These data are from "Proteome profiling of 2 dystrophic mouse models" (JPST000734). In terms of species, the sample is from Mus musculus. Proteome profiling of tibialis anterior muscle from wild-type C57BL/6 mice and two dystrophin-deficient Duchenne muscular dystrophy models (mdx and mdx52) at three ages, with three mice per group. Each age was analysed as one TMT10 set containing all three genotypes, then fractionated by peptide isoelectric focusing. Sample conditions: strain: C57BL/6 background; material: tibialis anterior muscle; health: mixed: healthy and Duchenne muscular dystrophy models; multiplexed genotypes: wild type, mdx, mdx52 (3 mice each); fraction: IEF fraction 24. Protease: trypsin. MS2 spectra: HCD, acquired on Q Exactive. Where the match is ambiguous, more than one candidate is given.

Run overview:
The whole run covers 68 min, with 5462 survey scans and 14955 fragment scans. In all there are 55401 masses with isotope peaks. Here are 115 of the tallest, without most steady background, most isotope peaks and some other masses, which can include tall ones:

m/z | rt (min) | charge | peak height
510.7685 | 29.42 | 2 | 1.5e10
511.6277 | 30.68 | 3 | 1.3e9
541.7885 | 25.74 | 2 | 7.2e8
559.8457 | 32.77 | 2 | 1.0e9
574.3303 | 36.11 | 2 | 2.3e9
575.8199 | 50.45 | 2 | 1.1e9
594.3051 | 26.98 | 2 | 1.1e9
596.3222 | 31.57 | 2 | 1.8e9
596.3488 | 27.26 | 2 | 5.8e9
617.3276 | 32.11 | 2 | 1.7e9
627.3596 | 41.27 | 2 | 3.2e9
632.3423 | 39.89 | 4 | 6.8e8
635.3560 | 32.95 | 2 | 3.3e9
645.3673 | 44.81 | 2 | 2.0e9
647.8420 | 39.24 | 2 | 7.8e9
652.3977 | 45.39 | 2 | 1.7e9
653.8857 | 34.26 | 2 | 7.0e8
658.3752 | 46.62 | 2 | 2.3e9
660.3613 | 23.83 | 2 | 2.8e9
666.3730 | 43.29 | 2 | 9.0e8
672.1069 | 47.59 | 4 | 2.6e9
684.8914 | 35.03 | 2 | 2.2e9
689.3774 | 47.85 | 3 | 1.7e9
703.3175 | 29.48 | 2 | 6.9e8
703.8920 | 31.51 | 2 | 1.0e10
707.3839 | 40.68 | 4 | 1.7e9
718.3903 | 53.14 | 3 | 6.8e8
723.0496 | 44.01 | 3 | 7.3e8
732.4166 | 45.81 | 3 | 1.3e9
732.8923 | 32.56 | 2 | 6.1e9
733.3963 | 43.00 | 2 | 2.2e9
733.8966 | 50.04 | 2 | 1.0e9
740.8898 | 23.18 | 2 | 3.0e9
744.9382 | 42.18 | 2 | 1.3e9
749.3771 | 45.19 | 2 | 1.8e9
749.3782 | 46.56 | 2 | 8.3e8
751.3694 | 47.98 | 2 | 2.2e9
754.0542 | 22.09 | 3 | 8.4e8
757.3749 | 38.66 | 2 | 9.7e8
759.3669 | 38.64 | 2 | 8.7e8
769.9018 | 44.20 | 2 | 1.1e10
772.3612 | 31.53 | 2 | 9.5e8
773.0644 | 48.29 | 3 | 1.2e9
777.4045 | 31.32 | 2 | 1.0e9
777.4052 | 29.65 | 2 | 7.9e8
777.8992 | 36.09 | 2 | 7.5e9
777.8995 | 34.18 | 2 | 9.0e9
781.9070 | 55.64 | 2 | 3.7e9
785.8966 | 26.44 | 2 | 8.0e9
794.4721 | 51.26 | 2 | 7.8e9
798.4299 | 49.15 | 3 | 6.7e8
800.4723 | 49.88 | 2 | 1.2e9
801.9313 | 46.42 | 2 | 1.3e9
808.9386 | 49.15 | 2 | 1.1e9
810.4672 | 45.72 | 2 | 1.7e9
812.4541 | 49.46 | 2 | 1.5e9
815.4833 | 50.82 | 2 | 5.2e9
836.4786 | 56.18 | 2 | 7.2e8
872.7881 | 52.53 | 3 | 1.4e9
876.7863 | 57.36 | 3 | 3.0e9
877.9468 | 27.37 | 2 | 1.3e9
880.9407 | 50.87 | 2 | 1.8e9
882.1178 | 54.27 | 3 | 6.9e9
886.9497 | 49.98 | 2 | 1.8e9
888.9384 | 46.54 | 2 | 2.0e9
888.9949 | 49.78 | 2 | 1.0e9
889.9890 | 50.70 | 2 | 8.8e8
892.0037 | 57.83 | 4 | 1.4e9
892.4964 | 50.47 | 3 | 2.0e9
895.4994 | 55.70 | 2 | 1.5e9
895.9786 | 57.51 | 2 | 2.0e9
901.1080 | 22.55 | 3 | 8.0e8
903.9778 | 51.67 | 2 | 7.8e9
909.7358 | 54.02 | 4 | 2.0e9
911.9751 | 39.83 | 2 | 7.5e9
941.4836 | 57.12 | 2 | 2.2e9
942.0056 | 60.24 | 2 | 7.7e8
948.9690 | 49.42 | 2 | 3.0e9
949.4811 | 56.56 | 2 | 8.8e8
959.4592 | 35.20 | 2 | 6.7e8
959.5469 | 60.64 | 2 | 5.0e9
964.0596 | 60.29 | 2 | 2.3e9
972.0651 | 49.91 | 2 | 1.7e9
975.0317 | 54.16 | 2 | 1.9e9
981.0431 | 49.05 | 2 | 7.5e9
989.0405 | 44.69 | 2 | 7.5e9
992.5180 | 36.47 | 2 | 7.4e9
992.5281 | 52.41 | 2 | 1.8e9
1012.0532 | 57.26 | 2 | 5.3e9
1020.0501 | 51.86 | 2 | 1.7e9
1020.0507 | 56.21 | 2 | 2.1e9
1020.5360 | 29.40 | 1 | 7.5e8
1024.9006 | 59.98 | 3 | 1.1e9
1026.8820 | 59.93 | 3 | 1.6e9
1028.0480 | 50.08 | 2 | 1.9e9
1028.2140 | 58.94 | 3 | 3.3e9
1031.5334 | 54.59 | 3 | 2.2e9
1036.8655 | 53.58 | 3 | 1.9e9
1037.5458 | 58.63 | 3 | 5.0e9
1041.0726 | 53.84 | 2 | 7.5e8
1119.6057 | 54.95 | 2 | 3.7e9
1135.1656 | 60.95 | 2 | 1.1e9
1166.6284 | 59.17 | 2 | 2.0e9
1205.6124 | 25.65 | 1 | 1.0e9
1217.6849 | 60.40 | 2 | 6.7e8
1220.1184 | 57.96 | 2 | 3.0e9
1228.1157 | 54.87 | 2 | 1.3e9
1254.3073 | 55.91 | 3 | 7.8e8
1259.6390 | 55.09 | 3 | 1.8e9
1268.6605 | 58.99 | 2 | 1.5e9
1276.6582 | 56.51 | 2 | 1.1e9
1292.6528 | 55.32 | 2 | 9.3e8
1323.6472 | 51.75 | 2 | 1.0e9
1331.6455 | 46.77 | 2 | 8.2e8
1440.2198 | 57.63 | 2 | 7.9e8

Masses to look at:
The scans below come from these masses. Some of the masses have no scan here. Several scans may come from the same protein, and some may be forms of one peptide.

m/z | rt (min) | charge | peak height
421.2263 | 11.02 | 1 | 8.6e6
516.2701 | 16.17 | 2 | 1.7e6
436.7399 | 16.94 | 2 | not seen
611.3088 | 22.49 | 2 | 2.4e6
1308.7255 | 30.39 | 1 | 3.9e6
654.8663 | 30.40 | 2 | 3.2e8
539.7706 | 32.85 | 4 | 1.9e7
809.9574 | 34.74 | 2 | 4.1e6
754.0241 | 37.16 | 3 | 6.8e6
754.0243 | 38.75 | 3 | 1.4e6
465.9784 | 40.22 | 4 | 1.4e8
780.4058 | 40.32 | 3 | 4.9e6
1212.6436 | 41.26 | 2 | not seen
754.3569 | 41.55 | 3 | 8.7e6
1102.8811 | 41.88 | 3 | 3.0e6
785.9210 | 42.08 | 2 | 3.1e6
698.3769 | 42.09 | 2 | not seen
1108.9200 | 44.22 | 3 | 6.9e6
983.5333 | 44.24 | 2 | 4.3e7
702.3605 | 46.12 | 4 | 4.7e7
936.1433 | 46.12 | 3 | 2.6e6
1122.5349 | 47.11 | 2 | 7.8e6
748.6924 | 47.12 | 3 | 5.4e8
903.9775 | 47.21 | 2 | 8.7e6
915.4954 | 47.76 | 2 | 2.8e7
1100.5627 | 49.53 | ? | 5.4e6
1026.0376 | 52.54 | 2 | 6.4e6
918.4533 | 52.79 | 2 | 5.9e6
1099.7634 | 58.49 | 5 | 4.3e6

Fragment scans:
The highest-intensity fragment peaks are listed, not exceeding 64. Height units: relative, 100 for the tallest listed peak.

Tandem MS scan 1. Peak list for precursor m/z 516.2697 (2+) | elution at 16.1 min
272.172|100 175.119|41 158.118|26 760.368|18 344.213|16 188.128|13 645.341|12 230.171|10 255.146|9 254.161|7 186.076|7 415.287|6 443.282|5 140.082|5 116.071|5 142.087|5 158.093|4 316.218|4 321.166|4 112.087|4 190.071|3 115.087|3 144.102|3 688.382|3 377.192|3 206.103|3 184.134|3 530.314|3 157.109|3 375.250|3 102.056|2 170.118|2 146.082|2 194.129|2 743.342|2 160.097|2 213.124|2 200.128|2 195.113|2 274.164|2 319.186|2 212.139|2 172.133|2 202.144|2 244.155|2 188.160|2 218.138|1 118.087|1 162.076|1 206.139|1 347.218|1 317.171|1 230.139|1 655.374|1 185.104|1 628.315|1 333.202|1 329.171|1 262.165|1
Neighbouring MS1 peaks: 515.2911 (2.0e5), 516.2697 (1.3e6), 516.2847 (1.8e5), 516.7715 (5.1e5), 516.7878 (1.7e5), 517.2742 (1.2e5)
Top candidate: [+229.1629]-NVSDDPR
Estimated probability: 98%
From: Nebulin-related-anchoring protein (Nrap, Q80XB4)
Assigned peaks:
- 112.087: R-NH3 immonium
- 157.109: y1-H2O
- 158.093: y1-NH3
- 175.119: y1
- 230.171: intact tag
- 254.161: y2-H2O
- 255.146: y2-NH3
- 272.172: y2
- 316.218: a1
- 344.213: b1
- 415.287: a2
- 443.282: b2
- 530.314: b3
- 628.315: b4-NH3
- 645.341: b4
- 743.342: b5-NH3
- 760.368: b5

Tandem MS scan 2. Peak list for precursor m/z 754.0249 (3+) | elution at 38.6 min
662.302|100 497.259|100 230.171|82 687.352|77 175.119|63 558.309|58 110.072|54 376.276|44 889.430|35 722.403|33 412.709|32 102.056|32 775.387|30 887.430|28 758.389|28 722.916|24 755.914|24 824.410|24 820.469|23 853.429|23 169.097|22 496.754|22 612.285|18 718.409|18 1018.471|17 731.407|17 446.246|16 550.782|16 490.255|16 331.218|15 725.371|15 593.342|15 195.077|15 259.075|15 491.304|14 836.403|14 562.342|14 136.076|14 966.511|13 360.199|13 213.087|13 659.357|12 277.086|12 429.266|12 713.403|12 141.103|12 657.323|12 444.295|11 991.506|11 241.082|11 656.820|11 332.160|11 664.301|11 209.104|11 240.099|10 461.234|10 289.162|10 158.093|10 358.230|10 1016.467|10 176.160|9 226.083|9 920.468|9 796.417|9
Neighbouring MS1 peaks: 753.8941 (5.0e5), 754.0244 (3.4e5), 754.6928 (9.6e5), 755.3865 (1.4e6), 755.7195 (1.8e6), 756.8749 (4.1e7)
Top candidate: [+229.1629]-MEGDLNEM[+15.9949]EIQLN[+0.9840]HANR
Estimated probability: 99%
From: Myosin-4 (Myh4, Q5SX39) (or a close relative)
Assigned peaks:
- 102.056: E immonium
- 110.072: H immonium
- 158.093: y1-NH3
- 175.119: y1
- 230.171: intact tag
- 289.162: y2
- 360.199: y3
- 490.255: b2
- 497.259: y4
- 612.285: y5
- 662.302: b4
- 725.371: y6
- 775.387: b5
- 836.403: y7-NH3
- 853.429: y7
- 889.430: b6
- 966.511: y8
- 1018.471: b7

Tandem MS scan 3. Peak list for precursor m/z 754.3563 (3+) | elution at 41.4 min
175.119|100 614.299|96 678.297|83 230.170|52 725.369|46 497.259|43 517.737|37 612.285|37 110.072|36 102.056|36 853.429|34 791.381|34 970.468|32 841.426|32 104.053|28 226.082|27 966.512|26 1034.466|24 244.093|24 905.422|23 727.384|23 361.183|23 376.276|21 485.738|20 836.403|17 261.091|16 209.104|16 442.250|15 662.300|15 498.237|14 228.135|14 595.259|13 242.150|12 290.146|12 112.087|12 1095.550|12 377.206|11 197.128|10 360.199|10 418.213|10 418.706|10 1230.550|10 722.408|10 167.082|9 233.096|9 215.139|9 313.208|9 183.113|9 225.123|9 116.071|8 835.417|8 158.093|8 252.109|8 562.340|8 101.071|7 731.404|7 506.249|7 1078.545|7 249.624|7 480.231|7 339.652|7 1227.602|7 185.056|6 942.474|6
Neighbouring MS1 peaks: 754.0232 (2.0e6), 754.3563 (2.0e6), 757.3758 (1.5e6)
Top candidate: [+229.1629]-M[+15.9949]EGDLNEMEIQLN[+0.9840]HANR as its M+1 isotope
Estimated probability: 90%
From: Myosin-4 (Myh4, Q5SX39) (or a close relative)
Assigned peaks:
- 101.071: Q immonium
- 102.056: E immonium
- 104.053: M immonium
- 110.072: H immonium
- 112.087: R-NH3 immonium
- 158.093: y1-NH3
- 175.119: y1
- 209.104: int(HA)
- 226.082: int(NE-H2O)
- 228.135: int(LN)
- 230.170: intact tag
- 233.096: int(EM-CO)
- 242.150: int(IQ)
- 244.093: int(NE)
- 261.091: int(EM)
- 360.199: y3
- 377.206: b1
- 418.706: y7-NH3^2+
- 442.250: b2-CH4SO
- 480.231: y4-NH3
- 497.259: y4
- 506.249: b2
- 595.259: y5-NH3
- 612.285: y5
- 614.299: b4-CH4SO
- 678.297: b4
- 725.369: y6
- 727.384: b5-CH4SO
- 791.381: b5
- 836.403: y7-NH3
- 841.426: b6-CH4SO
- 853.429: y7
- 905.422: b6
- 966.512: y8
- 970.468: b7-CH4SO
- 1034.466: b7
- 1095.550: y9
- 1230.550: b9-CH4SO

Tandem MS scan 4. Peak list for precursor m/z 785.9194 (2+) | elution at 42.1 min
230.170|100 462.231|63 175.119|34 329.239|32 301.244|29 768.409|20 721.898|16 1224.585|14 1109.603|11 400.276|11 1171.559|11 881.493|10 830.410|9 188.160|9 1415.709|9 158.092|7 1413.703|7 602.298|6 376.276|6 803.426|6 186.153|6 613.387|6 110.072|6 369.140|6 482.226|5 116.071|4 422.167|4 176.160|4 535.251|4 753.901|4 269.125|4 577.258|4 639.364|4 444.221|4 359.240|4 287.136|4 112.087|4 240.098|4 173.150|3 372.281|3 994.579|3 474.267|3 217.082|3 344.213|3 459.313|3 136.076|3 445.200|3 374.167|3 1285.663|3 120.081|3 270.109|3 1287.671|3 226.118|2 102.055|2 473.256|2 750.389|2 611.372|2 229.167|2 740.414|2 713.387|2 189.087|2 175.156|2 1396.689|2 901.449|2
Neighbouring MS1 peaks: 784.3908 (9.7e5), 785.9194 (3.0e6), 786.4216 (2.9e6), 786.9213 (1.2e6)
Top candidate: [+229.1629]-VAE[-18.0106]QELLDASER
Estimated probability: 80%
Other possibilities: [+229.1629]-VAEQE[-18.0106]LLDASER - 5%
Same sequence; the site is what is uncertain.
From: Myosin-4 (Myh4, Q5SX39)
Assigned peaks (best match):
- 102.055: E immonium
- 112.087: R-NH3 immonium
- 158.092: y1-NH3
- 175.119: y1
- 189.087: int(SE-CO)
- 217.082: int(SE)
- 230.170: intact tag
- 240.098: int(E[-18.0106]Q)
- 287.136: y2-NH3
- 301.244: a1
- 329.239: b1
- 369.140: int(E[-18.0106]QE)
- 372.281: a2
- 374.167: y3-NH3
- 400.276: b2
- 444.221: y4-H2O
- 445.200: y4-NH3
- 462.231: y4
- 482.226: int(E[-18.0106]QEL)
- 577.258: y5
- 611.372: a4
- 639.364: b4
- 740.414: a5
- 768.409: b5
- 803.426: y7
- 881.493: b6
- 994.579: b7
- 1109.603: b8
- 1171.559: y10
- 1224.585: y11-H2O

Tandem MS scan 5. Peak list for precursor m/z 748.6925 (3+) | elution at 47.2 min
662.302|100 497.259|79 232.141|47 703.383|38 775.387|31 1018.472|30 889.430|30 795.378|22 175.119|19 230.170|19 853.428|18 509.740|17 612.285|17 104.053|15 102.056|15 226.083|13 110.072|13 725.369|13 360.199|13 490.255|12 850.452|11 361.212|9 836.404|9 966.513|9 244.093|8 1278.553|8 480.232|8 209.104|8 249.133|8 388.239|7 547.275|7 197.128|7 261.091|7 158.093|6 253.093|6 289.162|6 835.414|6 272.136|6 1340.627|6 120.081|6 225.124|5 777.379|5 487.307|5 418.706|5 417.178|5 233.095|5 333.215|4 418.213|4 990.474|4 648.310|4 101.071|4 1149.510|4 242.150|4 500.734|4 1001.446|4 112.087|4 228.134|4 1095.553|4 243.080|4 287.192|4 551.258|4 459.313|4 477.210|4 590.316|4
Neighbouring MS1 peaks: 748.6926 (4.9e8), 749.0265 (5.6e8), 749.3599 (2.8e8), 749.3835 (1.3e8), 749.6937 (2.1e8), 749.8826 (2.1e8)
Relative to scan 2, this peptide measures about 16.00 Da lighter. The peaks in common include that scan's y1, y2, y3, y4, y5, y6, y7 and y8.
Top candidate: [+229.1629]-MEGDLNEMEIQLN[+0.9840]HANR
Estimated probability: 99%
From: Myosin-4 (Myh4, Q5SX39) (or a close relative)
Assigned peaks:
- 101.071: Q immonium
- 102.056: E immonium
- 104.053: M immonium
- 110.072: H immonium
- 112.087: R-NH3 immonium
- 158.093: y1-NH3
- 175.119: y1
- 209.104: int(HA)
- 226.083: int(NE-H2O)
- 228.134: int(LN)
- 230.170: intact tag
- 233.095: int(EM-CO)
- 242.150: int(IQ)
- 243.080: int(EM-H2O)
- 244.093: int(NE)
- 249.133: y4^2+
- 253.093: int(N[+0.9840]H)
- 261.091: int(EM)
- 272.136: y2-NH3
- 289.162: y2
- 333.215: a1
- 360.199: y3
- 361.212: b1
- 418.706: y7-NH3^2+
- 480.232: y4-NH3
- 490.255: b2
- 497.259: y4
- 547.275: b3
- 612.285: y5
- 662.302: b4
- 725.369: y6
- 775.387: b5
- 836.404: y7-NH3
- 853.428: y7
- 889.430: b6
- 966.513: y8
- 990.474: a7
- 1001.446: b7-NH3
- 1018.472: b7
- 1095.553: y9
- 1149.510: b8
- 1278.553: b9

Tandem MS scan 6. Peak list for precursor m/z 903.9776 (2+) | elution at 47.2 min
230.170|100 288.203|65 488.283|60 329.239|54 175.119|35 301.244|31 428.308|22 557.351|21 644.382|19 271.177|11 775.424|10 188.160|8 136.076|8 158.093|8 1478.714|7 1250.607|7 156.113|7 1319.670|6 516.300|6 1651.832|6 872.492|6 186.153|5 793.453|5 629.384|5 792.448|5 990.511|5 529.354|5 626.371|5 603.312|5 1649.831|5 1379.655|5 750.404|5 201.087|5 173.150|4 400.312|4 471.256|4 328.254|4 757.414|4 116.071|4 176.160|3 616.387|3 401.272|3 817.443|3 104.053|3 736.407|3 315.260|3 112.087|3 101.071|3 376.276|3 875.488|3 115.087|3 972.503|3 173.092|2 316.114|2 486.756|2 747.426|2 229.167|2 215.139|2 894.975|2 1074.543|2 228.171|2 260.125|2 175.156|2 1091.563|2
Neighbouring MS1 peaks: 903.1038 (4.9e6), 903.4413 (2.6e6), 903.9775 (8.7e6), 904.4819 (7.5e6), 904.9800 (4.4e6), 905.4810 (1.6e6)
Top candidate: [+229.1629]-VVESMQSTLDAEIR
Estimated probability: 99%
From: Myosin-4 (Myh4, Q5SX39) (or a close relative)
Assigned peaks:
- 101.071: Q immonium
- 104.053: M immonium
- 112.087: R-NH3 immonium
- 158.093: y1-NH3
- 173.092: int(AE-CO)
- 175.119: y1
- 201.087: int(AE)
- 215.139: int(TL)
- 230.170: intact tag
- 271.177: y2-NH3
- 288.203: y2
- 301.244: a1
- 316.114: int(DAE)
- 329.239: b1
- 400.312: a2
- 428.308: b2
- 471.256: y4-NH3
- 488.283: y4
- 529.354: a3
- 557.351: b3
- 603.312: y5
- 616.387: a4
- 626.371: b4-H2O
- 644.382: b4
- 747.426: a5
- 757.414: b5-H2O
- 775.424: b5
- 817.443: y7
- 894.975: precursor-H2O^2+
- 972.503: b7-H2O
- 990.511: b7
- 1074.543: b8-NH3
- 1091.563: b8
- 1250.607: y11
- 1319.670: b10
- 1379.655: y12
- 1478.714: y13

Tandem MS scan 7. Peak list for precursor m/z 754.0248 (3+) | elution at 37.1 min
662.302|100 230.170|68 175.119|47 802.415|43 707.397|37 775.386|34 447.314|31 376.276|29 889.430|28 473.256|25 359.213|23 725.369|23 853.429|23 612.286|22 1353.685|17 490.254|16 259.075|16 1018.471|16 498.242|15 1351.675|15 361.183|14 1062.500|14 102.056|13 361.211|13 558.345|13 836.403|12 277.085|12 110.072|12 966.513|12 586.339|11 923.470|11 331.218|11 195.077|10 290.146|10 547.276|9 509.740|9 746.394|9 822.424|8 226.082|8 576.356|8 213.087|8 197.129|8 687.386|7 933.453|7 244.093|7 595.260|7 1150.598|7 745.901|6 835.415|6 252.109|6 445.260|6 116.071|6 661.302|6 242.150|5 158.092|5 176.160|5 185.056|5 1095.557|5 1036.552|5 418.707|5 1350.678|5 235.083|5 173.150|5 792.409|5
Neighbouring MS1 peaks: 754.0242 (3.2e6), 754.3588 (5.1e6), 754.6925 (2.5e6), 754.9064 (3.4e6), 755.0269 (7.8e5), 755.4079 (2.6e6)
The same precursor as scan 2, but 2 min earlier. A modification may sit on another residue here, which would move the fragments between the two sites. Recurring here: that scan's b5, b6, b7, y1, y5, y6, y7 and y8.
Top candidate: [+229.1629]-MEGDLNEM[+15.9949]EIQLNHAN[+0.9840]R
Estimated probability: 99%
From: Myosin-4 (Myh4, Q5SX39) (or a close relative)
Assigned peaks:
- 102.056: E immonium
- 110.072: H immonium
- 158.092: y1-NH3
- 175.119: y1
- 226.082: int(NE-H2O)
- 230.170: intact tag
- 242.150: int(IQ)
- 244.093: int(NE)
- 252.109: int(NH)
- 259.075: int(EM[+15.9949]-H2O)
- 277.085: int(EM[+15.9949])
- 290.146: y2
- 361.183: y3
- 361.211: b1
- 418.707: y7-NH3^2+
- 490.254: b2
- 498.242: y4
- 547.276: b3
- 595.260: y5-NH3
- 612.286: y5
- 662.302: b4
- 725.369: y6
- 775.386: b5
- 836.403: y7-NH3
- 853.429: y7
- 889.430: b6
- 966.513: y8
- 1018.471: b7
- 1095.557: y9

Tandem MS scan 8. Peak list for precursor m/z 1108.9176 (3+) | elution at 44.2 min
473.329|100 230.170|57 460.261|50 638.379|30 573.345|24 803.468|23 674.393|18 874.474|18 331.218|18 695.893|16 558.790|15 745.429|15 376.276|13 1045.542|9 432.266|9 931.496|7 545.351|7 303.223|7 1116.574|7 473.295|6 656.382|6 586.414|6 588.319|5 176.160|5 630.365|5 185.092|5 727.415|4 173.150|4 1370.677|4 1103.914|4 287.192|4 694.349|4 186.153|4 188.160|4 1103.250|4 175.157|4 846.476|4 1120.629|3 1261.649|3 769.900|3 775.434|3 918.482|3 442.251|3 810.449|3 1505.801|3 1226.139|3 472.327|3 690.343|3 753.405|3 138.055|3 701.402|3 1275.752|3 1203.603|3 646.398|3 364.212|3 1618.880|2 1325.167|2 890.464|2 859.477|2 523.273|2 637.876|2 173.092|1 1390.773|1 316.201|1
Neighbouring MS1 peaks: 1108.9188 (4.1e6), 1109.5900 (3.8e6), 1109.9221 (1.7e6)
Top candidate: [+229.1629]-TEITAEGNASTTTTVIDN[+0.9840]K[+229.1629]N[+0.9840]GC[+57.0215]IPK[+229.1629]
Estimated probability: 99%
From: Triadin (Trdn, E9Q9K5)
Assigned peaks:
- 173.092: int(TA)
- 230.170: intact tag
- 303.223: a1
- 331.218: b1
- 376.276: y1
- 432.266: a2
- 442.251: b2-H2O
- 460.261: b2
- 473.295: int(N[+0.9840]K[+229.1629])
- 473.329: y2
- 545.351: a3
- 573.345: b3
- 586.414: y3
- 588.319: int(DN[+0.9840]K[+229.1629])
- 638.379: y7^2+
- 646.398: a4
- 656.382: b4-H2O
- 674.393: b4
- 690.343: int(K[+229.1629]N[+0.9840]GC[+57.0215])
- 695.893: y8^2+
- 701.402: int(IDN[+0.9840]K[+229.1629])
- 727.415: b5-H2O
- 745.429: b5
- 753.405: y9^2+
- 803.468: y5
- 846.476: a6
- 859.477: y11^2+
- 874.474: b6
- 931.496: b7
- 1045.542: b8
- 1103.250: precursor-NH3^3+
- 1116.574: b9
- 1203.603: b10
- 1226.139: y19^2+
- 1261.649: b20^2+
- 1275.752: y7
- 1390.773: y8
- 1505.801: y9
- 1618.880: y10

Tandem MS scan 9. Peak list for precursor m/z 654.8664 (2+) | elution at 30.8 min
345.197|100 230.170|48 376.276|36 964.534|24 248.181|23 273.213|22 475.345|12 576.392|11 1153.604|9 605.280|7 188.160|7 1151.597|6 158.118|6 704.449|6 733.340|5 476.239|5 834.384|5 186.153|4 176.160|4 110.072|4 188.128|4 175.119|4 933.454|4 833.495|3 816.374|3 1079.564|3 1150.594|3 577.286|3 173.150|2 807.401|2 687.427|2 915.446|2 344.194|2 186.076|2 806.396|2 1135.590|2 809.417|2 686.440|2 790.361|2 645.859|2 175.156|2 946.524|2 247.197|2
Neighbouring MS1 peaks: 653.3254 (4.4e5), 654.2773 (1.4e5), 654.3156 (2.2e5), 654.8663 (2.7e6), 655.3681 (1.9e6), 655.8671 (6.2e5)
Top candidate: [+229.1629]-N[+0.9840]MEQTVK[+229.1629]
Estimated probability: 99%
From: Myosin-4 (Myh4, Q5SX39) (or a close relative)
Assigned peaks:
- 230.170: intact tag
- 345.197: b1
- 376.276: y1
- 475.345: y2
- 476.239: b2
- 576.392: y3
- 577.286: a3
- 605.280: b3
- 645.859: precursor-H2O^2+
- 686.440: y4-H2O
- 687.427: y4-NH3
- 704.449: y4
- 733.340: b4
- 806.396: a5
- 816.374: b5-H2O
- 833.495: y5
- 834.384: b5
- 915.446: b6-H2O
- 933.454: b6
- 946.524: y6-H2O
- 964.534: y6

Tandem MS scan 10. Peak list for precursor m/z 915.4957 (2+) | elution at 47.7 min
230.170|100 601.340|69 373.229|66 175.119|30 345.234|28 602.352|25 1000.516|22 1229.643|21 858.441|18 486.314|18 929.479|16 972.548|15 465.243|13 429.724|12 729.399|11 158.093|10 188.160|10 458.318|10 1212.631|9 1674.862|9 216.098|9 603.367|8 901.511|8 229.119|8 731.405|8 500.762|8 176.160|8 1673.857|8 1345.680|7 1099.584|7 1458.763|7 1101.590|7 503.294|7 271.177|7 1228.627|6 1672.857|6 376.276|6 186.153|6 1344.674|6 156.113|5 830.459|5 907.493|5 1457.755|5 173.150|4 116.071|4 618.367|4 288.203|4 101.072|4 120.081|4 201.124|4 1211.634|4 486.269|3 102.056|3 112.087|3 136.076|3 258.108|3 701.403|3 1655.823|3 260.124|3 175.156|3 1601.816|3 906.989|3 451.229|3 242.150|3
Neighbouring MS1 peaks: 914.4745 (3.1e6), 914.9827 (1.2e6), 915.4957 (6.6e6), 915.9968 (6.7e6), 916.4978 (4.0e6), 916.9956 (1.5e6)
Top candidate: [+229.1629]-E[+14.0157]IDQEAAVEVSQLR
Estimated probability: 90%
From: Cytochrome b-c1 complex subunit Rieske, mitochondrial (Uqcrfs1, Q9CR68)
Assigned peaks:
- 101.072: Q immonium
- 102.056: E immonium
- 112.087: R-NH3 immonium
- 158.093: y1-NH3
- 175.119: y1
- 201.124: int(ID-CO)
- 216.098: int(SQ)
- 229.119: int(ID)
- 230.170: intact tag
- 242.150: int(QL)
- 258.108: int(QE)
- 271.177: y2-NH3
- 288.203: y2
- 345.234: a1
- 373.229: b1
- 458.318: a2
- 486.269: y4-NH3
- 486.314: b2
- 503.294: y4
- 601.340: b3
- 701.403: a4
- 729.399: b4
- 731.405: y6
- 858.441: b5
- 901.511: y8
- 906.989: precursor-NH3^2+
- 907.493: precursor-NH3^2+ M+1
- 929.479: b6
- 972.548: y9
- 1000.516: b7
- 1099.584: b8
- 1101.590: y10
- 1211.634: y11-H2O
- 1212.631: y11-NH3
- 1228.627: b9
- 1229.643: y11
- 1344.674: y12
- 1345.680: y12 M+1
- 1457.755: y13
- 1458.763: y13 M+1

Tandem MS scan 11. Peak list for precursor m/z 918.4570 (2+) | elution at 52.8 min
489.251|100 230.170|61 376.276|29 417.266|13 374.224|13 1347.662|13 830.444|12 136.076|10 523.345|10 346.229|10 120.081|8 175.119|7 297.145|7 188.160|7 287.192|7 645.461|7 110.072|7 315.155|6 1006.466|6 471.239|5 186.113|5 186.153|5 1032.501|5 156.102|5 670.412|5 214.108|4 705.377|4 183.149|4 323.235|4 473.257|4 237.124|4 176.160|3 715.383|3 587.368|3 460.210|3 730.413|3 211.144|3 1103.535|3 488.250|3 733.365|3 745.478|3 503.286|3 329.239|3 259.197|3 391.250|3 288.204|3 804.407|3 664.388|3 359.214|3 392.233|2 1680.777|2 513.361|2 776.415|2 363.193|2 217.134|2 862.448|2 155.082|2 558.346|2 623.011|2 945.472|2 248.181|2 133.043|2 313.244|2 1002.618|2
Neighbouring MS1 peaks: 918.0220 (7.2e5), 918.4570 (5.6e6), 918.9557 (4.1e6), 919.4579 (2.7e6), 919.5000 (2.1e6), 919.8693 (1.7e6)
Top candidate: [+229.1629]-GSDPFASDC[+57.0215]FFK[+229.1629]
Estimated probability: 99%
From: Epidermal growth factor receptor substrate 15 (Eps15, P42567)
Assigned peaks:
- 120.081: F immonium
- 133.043: C(cam) immonium
- 230.170: intact tag
- 259.197: a1
- 287.192: b1
- 346.229: a2
- 374.224: b2
- 376.276: y1
- 471.239: b3-H2O
- 489.251: b3
- 523.345: y2
- 670.412: y3
- 705.377: a5
- 733.365: b5
- 776.415: a6
- 804.407: b6
- 830.444: y4
- 945.472: y5
- 1006.466: b8
- 1032.501: y6
- 1103.535: y7
- 1347.662: y9

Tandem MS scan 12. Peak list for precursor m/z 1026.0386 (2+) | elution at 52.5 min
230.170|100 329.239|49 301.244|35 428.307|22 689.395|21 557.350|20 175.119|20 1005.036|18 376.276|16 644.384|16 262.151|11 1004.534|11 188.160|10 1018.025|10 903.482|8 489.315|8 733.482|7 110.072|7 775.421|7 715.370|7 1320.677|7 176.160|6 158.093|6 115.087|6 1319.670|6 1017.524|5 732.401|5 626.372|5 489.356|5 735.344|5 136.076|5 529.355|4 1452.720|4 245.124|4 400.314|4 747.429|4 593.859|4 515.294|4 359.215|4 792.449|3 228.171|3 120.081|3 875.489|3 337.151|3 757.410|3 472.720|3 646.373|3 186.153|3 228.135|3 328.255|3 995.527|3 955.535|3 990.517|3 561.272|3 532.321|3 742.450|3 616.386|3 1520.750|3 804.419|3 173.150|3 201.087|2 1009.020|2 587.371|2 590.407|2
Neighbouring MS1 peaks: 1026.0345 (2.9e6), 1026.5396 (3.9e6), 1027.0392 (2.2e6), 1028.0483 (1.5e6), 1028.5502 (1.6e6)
Top candidate: [+229.1629]-VVESMQSTLDAEIRSR as its M+1 isotope
Estimated probability: 90%
From: Myosin-4 (Myh4, Q5SX39) (or a close relative)
Assigned peaks:
- 158.093: y1-NH3
- 175.119: y1
- 230.170: intact tag
- 245.124: y2-NH3
- 262.151: y2
- 301.244: a1
- 329.239: b1
- 400.314: a2
- 428.307: b2
- 529.355: a3
- 557.350: b3
- 616.386: a4
- 626.372: b4-H2O
- 644.384: b4
- 747.429: a5
- 757.410: b5-H2O
- 775.421: b5
- 875.489: a6
- 903.482: b6
- 990.517: b7
- 1319.670: b10
- 1320.677: b10 M+1

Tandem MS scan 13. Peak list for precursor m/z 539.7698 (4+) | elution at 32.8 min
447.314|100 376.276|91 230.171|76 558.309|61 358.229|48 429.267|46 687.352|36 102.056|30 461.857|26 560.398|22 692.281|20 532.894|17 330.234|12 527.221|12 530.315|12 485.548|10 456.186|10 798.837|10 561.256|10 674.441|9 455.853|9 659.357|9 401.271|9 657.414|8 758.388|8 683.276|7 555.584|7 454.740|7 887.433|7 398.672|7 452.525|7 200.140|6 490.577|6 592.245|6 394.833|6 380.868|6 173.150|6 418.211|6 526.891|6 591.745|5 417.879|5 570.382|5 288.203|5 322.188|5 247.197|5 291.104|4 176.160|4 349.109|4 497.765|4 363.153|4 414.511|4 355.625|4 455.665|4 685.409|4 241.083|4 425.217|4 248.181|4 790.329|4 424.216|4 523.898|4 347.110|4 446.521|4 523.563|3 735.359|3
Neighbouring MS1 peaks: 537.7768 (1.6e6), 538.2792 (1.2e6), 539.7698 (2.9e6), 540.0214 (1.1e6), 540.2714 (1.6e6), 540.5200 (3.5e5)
Top candidate: [+229.1629]-QAEEAEEQSNVNLAK[+229.1629] with a calcium ion in place of two protons (+37.947 Da) (unlocalised)
Estimated probability: 90%
From: Myosin-4 (Myh4, Q5SX39) (or a close relative)
Assigned peaks:
- 102.056: E immonium
- 230.171: intact tag
- 330.234: a1
- 358.229: b1
- 376.276: y1
- 401.271: a2
- 429.267: b2
- 447.314: y2
- 530.315: a3
- 558.309: b3
- 560.398: y3
- 657.414: y4-NH3
- 659.357: a4
- 674.441: y4
- 687.352: b4
- 735.359: y11^2+
- 758.388: b5
- 887.433: b6

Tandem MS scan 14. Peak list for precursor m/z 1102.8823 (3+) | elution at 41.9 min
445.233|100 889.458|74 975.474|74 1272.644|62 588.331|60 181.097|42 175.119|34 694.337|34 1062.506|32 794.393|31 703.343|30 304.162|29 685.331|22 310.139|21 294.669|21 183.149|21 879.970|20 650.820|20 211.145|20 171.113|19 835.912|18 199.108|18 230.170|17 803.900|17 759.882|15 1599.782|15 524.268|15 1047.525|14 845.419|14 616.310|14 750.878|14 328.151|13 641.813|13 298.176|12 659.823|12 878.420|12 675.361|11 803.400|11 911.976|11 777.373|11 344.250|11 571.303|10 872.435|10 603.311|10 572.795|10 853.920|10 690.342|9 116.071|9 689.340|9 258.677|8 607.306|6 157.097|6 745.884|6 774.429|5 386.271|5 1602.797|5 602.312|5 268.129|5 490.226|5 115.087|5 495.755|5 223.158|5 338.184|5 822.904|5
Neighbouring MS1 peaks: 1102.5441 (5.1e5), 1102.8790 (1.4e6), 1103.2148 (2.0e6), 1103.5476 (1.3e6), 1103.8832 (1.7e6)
Top candidate: [+229.1629]-RSN[+0.9840]SVDTGPSSSLSTPTEPLSPTSSLGEER as its M+1 isotope
Estimated probability: 90%
From: Glycogen [starch] synthase, muscle (Gys1, Q9Z1E4)
Assigned peaks:
- 171.113: int(LG)
- 175.119: y1
- 181.097: int(TP-H2O)
- 183.149: int(PL-CO)
- 199.108: int(TP)
- 211.145: int(PL)
- 230.170: intact tag
- 294.669: b3^2+
- 298.176: int(PLS)
- 304.162: y2
- 310.139: int(PTE-H2O)
- 328.151: int(PTE)
- 338.184: b4^2+
- 386.271: b1
- 445.233: b6^2+
- 490.226: y4
- 495.755: b7^2+
- 524.268: b8^2+
- 571.303: b3-NH3
- 572.795: b9^2+
- 588.331: b3
- 603.311: y5
- 607.306: b10-H2O^2+
- 616.310: b10^2+
- 650.820: b11-H2O^2+
- 659.823: b11^2+
- 675.361: b4
- 690.342: y6
- 694.337: b12-H2O^2+
- 703.343: b12^2+
- 750.878: b13-H2O^2+
- 759.882: b13^2+
- 774.429: b5
- 777.373: y7
- 794.393: b14-H2O^2+
- 803.400: b14^2+
- 803.900: b14^2+ M+1
- 845.419: b15-NH3^2+
- 853.920: b15^2+
- 872.435: b6-NH3
- 878.420: y8
- 889.458: b6
- 975.474: y9
- 1047.525: b8
- 1062.506: y10
- 1272.644: y12
- 1599.782: y15

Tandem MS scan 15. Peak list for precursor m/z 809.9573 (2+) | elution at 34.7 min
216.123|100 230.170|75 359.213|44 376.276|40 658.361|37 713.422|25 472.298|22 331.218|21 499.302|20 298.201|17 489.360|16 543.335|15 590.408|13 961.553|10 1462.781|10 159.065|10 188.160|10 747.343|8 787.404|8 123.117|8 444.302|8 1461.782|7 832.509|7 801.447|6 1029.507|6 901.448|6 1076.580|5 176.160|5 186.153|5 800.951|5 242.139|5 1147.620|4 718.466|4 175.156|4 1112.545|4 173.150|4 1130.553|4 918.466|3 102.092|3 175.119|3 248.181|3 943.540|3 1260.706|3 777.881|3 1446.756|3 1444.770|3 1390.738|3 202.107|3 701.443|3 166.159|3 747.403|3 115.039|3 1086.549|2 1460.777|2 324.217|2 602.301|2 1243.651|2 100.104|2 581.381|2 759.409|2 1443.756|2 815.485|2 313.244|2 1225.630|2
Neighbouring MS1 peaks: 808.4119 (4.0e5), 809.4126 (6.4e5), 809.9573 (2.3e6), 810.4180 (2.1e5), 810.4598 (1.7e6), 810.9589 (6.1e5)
Top candidate: [+229.1629]-ELADENQTLK[+229.1629]
Estimated probability: 99%
From: NSFL1 cofactor p47 (Nsfl1c, Q9CZ44)
Assigned peaks:
- 230.170: intact tag
- 331.218: a1
- 359.213: b1
- 376.276: y1
- 444.302: a2
- 472.298: b2
- 489.360: y2
- 543.335: b3
- 590.408: y3
- 658.361: b4
- 701.443: y4-NH3
- 718.466: y4
- 759.409: a5
- 787.404: b5
- 800.951: precursor-H2O^2+
- 801.447: precursor-NH3^2+
- 815.485: y5-NH3
- 832.509: y5
- 901.448: b6
- 943.540: y6-H2O
- 961.553: y6
- 1029.507: b7
- 1076.580: y7
- 1112.545: b8-H2O
- 1130.553: b8
- 1147.620: y8
- 1225.630: b9-H2O
- 1260.706: y9

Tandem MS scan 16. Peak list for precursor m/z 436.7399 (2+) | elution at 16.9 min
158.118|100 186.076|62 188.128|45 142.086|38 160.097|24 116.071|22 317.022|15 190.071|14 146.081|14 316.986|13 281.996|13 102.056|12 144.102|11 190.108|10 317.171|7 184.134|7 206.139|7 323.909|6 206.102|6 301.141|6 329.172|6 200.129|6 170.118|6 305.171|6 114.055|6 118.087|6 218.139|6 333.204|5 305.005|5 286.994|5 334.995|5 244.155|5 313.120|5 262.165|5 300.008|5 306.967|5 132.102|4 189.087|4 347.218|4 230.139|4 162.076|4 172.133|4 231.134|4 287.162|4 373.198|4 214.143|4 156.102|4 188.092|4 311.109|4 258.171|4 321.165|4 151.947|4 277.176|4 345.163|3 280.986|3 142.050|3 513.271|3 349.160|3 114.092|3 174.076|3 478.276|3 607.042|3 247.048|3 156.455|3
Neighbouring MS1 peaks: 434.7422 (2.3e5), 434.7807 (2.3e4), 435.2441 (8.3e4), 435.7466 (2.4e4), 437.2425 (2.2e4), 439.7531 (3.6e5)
Top candidate: unknown

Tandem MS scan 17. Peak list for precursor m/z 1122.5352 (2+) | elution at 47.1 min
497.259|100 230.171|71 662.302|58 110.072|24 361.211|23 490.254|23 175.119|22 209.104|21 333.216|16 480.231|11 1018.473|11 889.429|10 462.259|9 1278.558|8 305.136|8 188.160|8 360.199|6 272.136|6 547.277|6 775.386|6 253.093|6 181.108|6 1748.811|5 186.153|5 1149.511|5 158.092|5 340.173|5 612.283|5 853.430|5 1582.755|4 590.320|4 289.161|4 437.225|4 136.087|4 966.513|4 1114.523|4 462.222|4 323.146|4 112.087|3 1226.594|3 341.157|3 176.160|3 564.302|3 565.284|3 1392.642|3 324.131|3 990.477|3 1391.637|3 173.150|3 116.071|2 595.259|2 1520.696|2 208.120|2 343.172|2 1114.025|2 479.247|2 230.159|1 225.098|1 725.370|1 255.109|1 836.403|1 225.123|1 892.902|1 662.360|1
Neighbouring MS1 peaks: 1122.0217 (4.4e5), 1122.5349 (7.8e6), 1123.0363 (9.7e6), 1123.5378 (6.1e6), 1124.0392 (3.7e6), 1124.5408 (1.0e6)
Same neutral mass as scan 5, at another charge and at about the same time. Shared peaks include scan 5's y1, y2, y3, y4, y5, y6, y7 and y8.
Top candidate: [+229.1629]-MEGDLNEMEIQLN[+0.9840]HANR
Estimated probability: 99%
From: Myosin-4 (Myh4, Q5SX39) (or a close relative)
Assigned peaks:
- 110.072: H immonium
- 112.087: R-NH3 immonium
- 158.092: y1-NH3
- 175.119: y1
- 181.108: int(HA-CO)
- 209.104: int(HA)
- 225.098: int(N[+0.9840]H-CO)
- 230.171: intact tag
- 253.093: int(N[+0.9840]H)
- 272.136: y2-NH3
- 289.161: y2
- 323.146: int(HAN)
- 324.131: int(N[+0.9840]HA)
- 333.216: a1
- 343.172: y3-NH3
- 360.199: y3
- 361.211: b1
- 462.259: a2
- 479.247: y4-H2O
- 480.231: y4-NH3
- 490.254: b2
- 497.259: y4
- 547.277: b3
- 595.259: y5-NH3
- 612.283: y5
- 662.302: b4
- 725.370: y6
- 775.386: b5
- 836.403: y7-NH3
- 853.430: y7
- 889.429: b6
- 966.513: y8
- 990.477: a7
- 1018.473: b7
- 1114.025: precursor-NH3^2+
- 1114.523: precursor-NH3^2+ M+1
- 1149.511: b8
- 1226.594: y10
- 1278.558: b9
- 1391.637: b10
- 1392.642: b10 M+1
- 1582.755: y13

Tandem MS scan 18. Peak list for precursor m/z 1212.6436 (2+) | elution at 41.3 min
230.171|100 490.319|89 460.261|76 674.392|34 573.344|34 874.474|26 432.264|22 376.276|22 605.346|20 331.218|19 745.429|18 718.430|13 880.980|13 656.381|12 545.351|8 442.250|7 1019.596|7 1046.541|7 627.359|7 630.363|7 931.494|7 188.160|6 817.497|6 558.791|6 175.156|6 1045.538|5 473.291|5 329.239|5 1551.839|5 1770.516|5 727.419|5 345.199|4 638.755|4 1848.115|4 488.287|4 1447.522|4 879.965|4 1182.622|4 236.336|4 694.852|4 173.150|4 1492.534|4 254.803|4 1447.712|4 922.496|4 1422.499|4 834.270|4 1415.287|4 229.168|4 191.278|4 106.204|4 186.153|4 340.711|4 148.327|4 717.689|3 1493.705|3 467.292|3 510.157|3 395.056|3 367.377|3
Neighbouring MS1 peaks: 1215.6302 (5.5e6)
Against scan 8, the neutral mass is about 900.46 Da lighter. The peaks in common include scan 8's b2, b3, b4, b5, b6, b7, b8 and y1. Moved by the same mass: scan 8's y8 to 490.319 (y2 here), y9 to 605.346 (y3 here), y10 to 718.430 (y4 here).
Top candidate: [+229.1629]-TEITAEGNASTTTTVIDNK[+229.1629]
Estimated probability: 99%
From: Triadin (Trdn, E9Q9K5)
Assigned peaks:
- 230.171: intact tag
- 331.218: b1
- 376.276: y1
- 432.264: a2
- 442.250: b2-H2O
- 460.261: b2
- 473.291: y2-NH3
- 490.319: y2
- 545.351: a3
- 573.344: b3
- 605.346: y3
- 656.381: b4-H2O
- 674.392: b4
- 718.430: y4
- 727.419: b5-H2O
- 745.429: b5
- 817.497: y5
- 874.474: b6
- 931.494: b7
- 1019.596: y7
- 1045.538: b8

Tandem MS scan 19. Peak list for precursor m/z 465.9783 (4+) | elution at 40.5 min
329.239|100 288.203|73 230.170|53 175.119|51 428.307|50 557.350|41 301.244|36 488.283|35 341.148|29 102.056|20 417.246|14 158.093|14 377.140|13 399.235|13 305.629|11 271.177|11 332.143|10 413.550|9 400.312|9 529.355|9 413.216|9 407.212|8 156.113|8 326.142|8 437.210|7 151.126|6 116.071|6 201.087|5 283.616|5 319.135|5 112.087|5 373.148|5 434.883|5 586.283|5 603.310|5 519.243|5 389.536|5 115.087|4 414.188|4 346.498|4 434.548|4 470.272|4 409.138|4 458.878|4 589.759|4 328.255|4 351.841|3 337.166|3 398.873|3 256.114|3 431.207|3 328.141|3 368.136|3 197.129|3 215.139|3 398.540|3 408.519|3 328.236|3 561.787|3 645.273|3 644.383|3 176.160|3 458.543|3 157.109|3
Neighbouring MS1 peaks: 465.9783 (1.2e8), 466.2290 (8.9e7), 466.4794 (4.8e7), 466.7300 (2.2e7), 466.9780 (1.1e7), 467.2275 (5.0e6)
Against scan 6, this peptide measures about 53.94 Da heavier. Recurring here: that scan's b1, b2, b3, b4, y1, y2 and y4.
Top candidate: [+229.1629]-VVESM[+15.9949]QSTLDAEIR plus a calcium ion in place of two protons (+37.947 Da), site not determined
Estimated probability: 90%
From: Myosin-4 (Myh4, Q5SX39) (or a close relative)
Assigned peaks:
- 102.056: E immonium
- 112.087: R-NH3 immonium
- 157.109: y1-H2O
- 158.093: y1-NH3
- 175.119: y1
- 197.129: int(TL-H2O)
- 201.087: int(AE)
- 215.139: int(TL)
- 230.170: intact tag
- 271.177: y2-NH3
- 288.203: y2
- 301.244: a1
- 329.239: b1
- 399.235: y3-H2O
- 400.312: a2
- 417.246: y3
- 428.307: b2
- 470.272: y4-H2O
- 488.283: y4
- 529.355: a3
- 557.350: b3
- 644.383: b4

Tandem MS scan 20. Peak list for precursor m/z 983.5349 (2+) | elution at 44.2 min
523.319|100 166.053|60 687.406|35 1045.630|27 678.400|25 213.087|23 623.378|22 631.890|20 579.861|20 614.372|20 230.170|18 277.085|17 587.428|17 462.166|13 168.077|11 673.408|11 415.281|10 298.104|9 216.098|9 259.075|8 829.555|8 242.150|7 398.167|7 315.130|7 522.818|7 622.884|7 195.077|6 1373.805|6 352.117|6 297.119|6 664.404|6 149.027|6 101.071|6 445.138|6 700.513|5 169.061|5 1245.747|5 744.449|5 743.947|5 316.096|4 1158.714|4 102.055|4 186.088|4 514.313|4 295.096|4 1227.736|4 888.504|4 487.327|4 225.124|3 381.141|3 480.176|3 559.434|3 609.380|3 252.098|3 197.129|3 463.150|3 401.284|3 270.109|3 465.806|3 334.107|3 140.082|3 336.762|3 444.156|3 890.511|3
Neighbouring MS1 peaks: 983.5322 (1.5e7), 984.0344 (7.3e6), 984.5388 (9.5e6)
Top candidate: [+229.1629]-K[+229.1629]LETDISQIQGEM[+15.9949]
Estimated probability: 99%
From: Myosin-4 (Myh4, Q5SX39) (or a close relative)
Assigned peaks:
- 101.071: Q immonium
- 102.055: E immonium
- 166.053: y1
- 186.088: int(QG)
- 216.098: int(SQ)
- 230.170: intact tag
- 242.150: int(QI)
- 277.085: y2-H2O
- 295.096: y2
- 297.119: int(QGE-H2O)
- 315.130: int(QGE)
- 334.107: y3-H2O
- 352.117: y3
- 462.166: y4-H2O
- 463.150: y4-NH3
- 480.176: y4
- 559.434: a1
- 579.861: b6^2+
- 587.428: b1
- 614.372: b7-H2O^2+
- 623.378: b7^2+
- 678.400: b8-H2O^2+
- 687.406: b8^2+
- 700.513: b2
- 743.947: b9^2+
- 744.449: b9^2+ M+1
- 829.555: b3
- 1045.630: b5
- 1158.714: b6
- 1227.736: b7-H2O
- 1245.747: b7
- 1373.805: b8

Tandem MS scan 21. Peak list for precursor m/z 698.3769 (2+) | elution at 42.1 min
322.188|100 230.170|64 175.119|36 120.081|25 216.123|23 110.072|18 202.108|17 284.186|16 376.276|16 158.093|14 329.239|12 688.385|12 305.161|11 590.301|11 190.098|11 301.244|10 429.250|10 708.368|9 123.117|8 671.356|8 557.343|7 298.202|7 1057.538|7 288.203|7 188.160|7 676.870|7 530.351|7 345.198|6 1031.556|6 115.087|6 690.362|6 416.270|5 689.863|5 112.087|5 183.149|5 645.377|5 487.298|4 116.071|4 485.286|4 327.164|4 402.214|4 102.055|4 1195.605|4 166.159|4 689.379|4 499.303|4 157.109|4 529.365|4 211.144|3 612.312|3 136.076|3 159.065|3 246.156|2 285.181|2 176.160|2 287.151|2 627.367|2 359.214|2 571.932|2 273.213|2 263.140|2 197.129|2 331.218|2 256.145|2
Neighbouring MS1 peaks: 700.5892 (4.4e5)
Top candidate: [+229.1629]-VSR[+0.9840]DIASDFR
Estimated probability: 45%
From: Nebulin-related-anchoring protein (Nrap, Q80XB4), if the peptide is right
Assigned peaks:
- 112.087: R-NH3 immonium
- 120.081: F immonium
- 157.109: y1-H2O
- 158.093: y1-NH3
- 175.119: y1
- 230.170: intact tag
- 301.244: a1
- 305.161: y2-NH3
- 322.188: y2
- 329.239: b1
- 416.270: b2
- 671.356: b4-NH3
- 688.385: b4
- 689.863: precursor-NH3^2+
- 690.362: y6-H2O
- 708.368: y6
- 1057.538: b8-NH3

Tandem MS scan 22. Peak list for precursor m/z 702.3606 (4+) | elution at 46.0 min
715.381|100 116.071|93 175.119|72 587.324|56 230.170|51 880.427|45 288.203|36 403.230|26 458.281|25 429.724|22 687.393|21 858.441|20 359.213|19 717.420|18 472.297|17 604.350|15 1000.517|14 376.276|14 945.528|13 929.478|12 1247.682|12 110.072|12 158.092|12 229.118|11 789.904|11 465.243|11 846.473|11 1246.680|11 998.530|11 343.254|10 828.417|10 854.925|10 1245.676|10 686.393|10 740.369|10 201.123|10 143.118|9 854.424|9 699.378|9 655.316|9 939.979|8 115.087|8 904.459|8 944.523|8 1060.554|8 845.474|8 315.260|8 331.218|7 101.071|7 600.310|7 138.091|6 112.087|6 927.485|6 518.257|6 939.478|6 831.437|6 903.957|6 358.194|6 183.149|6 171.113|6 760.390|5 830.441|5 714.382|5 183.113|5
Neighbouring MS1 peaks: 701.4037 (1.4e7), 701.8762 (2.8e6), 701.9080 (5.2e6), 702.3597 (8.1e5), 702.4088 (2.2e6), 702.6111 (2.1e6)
Compared with scan 10, this peptide measures about 976.44 Da heavier. Recurring here: scan 10's b5, b6, b7 and y1.
Top candidate: [+229.1629]-EIDQE[+14.0157]AAVEVSQLRDPQHDLDR
Estimated probability: 90%
From: Cytochrome b-c1 complex subunit Rieske, mitochondrial (Uqcrfs1, Q9CR68)
Assigned peaks:
- 101.071: Q immonium
- 110.072: H immonium
- 112.087: R-NH3 immonium
- 143.118: int(AV-CO)
- 158.092: y1-NH3
- 171.113: int(AV)
- 175.119: y1
- 201.123: int(ID-CO)
- 229.118: int(ID)
- 230.170: intact tag
- 331.218: a1
- 359.213: b1
- 403.230: y3
- 472.297: b2
- 518.257: y4
- 587.324: b3
- 655.316: y5
- 715.381: b4
- 740.369: y12^2+
- 789.904: y13^2+
- 830.441: a5
- 854.424: y14^2+
- 854.925: y14^2+ M+1
- 858.441: b5
- 880.427: y7
- 903.957: y15^2+
- 904.459: y15^2+ M+1
- 929.478: b6
- 939.478: y16^2+
- 939.979: y16^2+ M+1
- 1000.517: b7

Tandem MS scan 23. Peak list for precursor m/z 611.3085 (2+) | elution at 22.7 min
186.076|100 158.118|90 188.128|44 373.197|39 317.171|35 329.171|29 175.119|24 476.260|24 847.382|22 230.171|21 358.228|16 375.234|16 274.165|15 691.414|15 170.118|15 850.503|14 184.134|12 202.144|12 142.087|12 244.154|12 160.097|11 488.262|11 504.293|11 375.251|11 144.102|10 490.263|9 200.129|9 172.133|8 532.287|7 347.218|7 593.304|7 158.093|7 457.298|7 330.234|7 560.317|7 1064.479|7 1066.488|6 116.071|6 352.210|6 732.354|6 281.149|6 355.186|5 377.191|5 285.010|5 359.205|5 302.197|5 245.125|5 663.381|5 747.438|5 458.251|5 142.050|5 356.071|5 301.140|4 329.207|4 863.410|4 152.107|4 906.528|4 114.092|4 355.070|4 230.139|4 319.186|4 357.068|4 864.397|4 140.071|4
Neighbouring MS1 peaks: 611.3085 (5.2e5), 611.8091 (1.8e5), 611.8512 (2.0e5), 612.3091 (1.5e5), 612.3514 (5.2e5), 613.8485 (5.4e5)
Top candidate: [+229.1629]-QVC[+57.0215]DDISR
Estimated probability: 90%
From: Steroid receptor RNA activator 1 (Sra1, Q80VJ2)
Assigned peaks:
- 158.093: y1-NH3
- 175.119: y1
- 230.171: intact tag
- 245.125: y2-NH3
- 330.234: a1
- 358.228: b1
- 375.234: y3
- 457.298: b2
- 490.263: y4
- 732.354: b4
- 847.382: b5

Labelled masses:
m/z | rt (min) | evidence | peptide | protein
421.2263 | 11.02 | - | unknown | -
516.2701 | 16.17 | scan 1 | [+229.1629]-NVSDDPR | Nrap
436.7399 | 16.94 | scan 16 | unknown | -
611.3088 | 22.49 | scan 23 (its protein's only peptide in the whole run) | [+229.1629]-QVC[+57.0215]DDISR | Sra1 (rests on one peptide)
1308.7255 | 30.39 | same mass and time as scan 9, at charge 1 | [+229.1629]-N[+0.9840]MEQTVK[+229.1629] | Myh4 (or a close relative)
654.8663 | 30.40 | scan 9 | [+229.1629]-N[+0.9840]MEQTVK[+229.1629] | Myh4 (or a close relative)
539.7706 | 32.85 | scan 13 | [+229.1629]-QAEEAEEQSNVNLAK[+229.1629] + a calcium ion in place of two protons (+37.947 Da) (site open) | Myh4 (or a close relative)
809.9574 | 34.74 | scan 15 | [+229.1629]-ELADENQTLK[+229.1629] | Nsfl1c
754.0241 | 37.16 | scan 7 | [+229.1629]-MEGDLNEM[+15.9949]EIQLNHAN[+0.9840]R | Myh4 (or a close relative)
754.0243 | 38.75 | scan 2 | [+229.1629]-MEGDLNEM[+15.9949]EIQLN[+0.9840]HANR | Myh4 (or a close relative)
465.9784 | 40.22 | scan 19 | [+229.1629]-VVESM[+15.9949]QSTLDAEIR, carrying a calcium ion in place of two protons (+37.947 Da) at an undetermined site | Myh4 (or a close relative)
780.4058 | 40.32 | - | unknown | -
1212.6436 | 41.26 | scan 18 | [+229.1629]-TEITAEGNASTTTTVIDNK[+229.1629] | Trdn
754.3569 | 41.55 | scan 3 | [+229.1629]-M[+15.9949]EGDLNEMEIQLN[+0.9840]HANR as its M+1 isotope | Myh4 (or a close relative)
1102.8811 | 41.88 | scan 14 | [+229.1629]-RSN[+0.9840]SVDTGPSSSLSTPTEPLSPTSSLGEER as its M+1 isotope | Gys1
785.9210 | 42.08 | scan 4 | [+229.1629]-VAE[-18.0106]QELLDASER (site uncertain) | Myh4
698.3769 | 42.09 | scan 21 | [+229.1629]-VSR[+0.9840]DIASDFR (only a guess) | Nrap, if the peptide is right
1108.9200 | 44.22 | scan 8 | [+229.1629]-TEITAEGNASTTTTVIDN[+0.9840]K[+229.1629]N[+0.9840]GC[+57.0215]IPK[+229.1629] | Trdn
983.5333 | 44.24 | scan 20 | [+229.1629]-K[+229.1629]LETDISQIQGEM[+15.9949] | Myh4 (or a close relative)
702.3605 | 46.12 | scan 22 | [+229.1629]-EIDQE[+14.0157]AAVEVSQLRDPQHDLDR | Uqcrfs1
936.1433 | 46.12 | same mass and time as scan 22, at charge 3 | [+229.1629]-EIDQE[+14.0157]AAVEVSQLRDPQHDLDR | Uqcrfs1
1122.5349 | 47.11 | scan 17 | [+229.1629]-MEGDLNEMEIQLN[+0.9840]HANR | Myh4 (or a close relative)
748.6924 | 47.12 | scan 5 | [+229.1629]-MEGDLNEMEIQLN[+0.9840]HANR | Myh4 (or a close relative)
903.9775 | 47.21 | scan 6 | [+229.1629]-VVESMQSTLDAEIR | Myh4 (or a close relative)
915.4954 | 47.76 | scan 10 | [+229.1629]-E[+14.0157]IDQEAAVEVSQLR | Uqcrfs1
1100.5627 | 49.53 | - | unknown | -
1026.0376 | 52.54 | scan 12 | [+229.1629]-VVESMQSTLDAEIRSR as its M+1 isotope | Myh4 (or a close relative)
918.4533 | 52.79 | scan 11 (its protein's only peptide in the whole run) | [+229.1629]-GSDPFASDC[+57.0215]FFK[+229.1629] | Eps15 (rests on one peptide)
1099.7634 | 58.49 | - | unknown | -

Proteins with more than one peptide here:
- Scans 2, 3, 4, 5, 6, 7, 9, 12, 13, 17, 19 and 20: 7 peptides of Myosin-4 (Myh4, Q5SX39). These scans cover residues 1597-1612, 1622-1638, 1705-1716, 1733-1745, 1789-1795 and 1885-1899 of its 1939 residues. 6 of the peptides could also come from a close relative.
- Scans 8 and 18: 2 peptides of Triadin (Trdn, E9Q9K5). These scans cover residues 2-26 of its 693 residues.
- Scans 10 and 22: 2 peptides of Cytochrome b-c1 complex subunit Rieske, mitochondrial (Uqcrfs1, Q9CR68). These scans cover residues 183-204 of its 274 residues.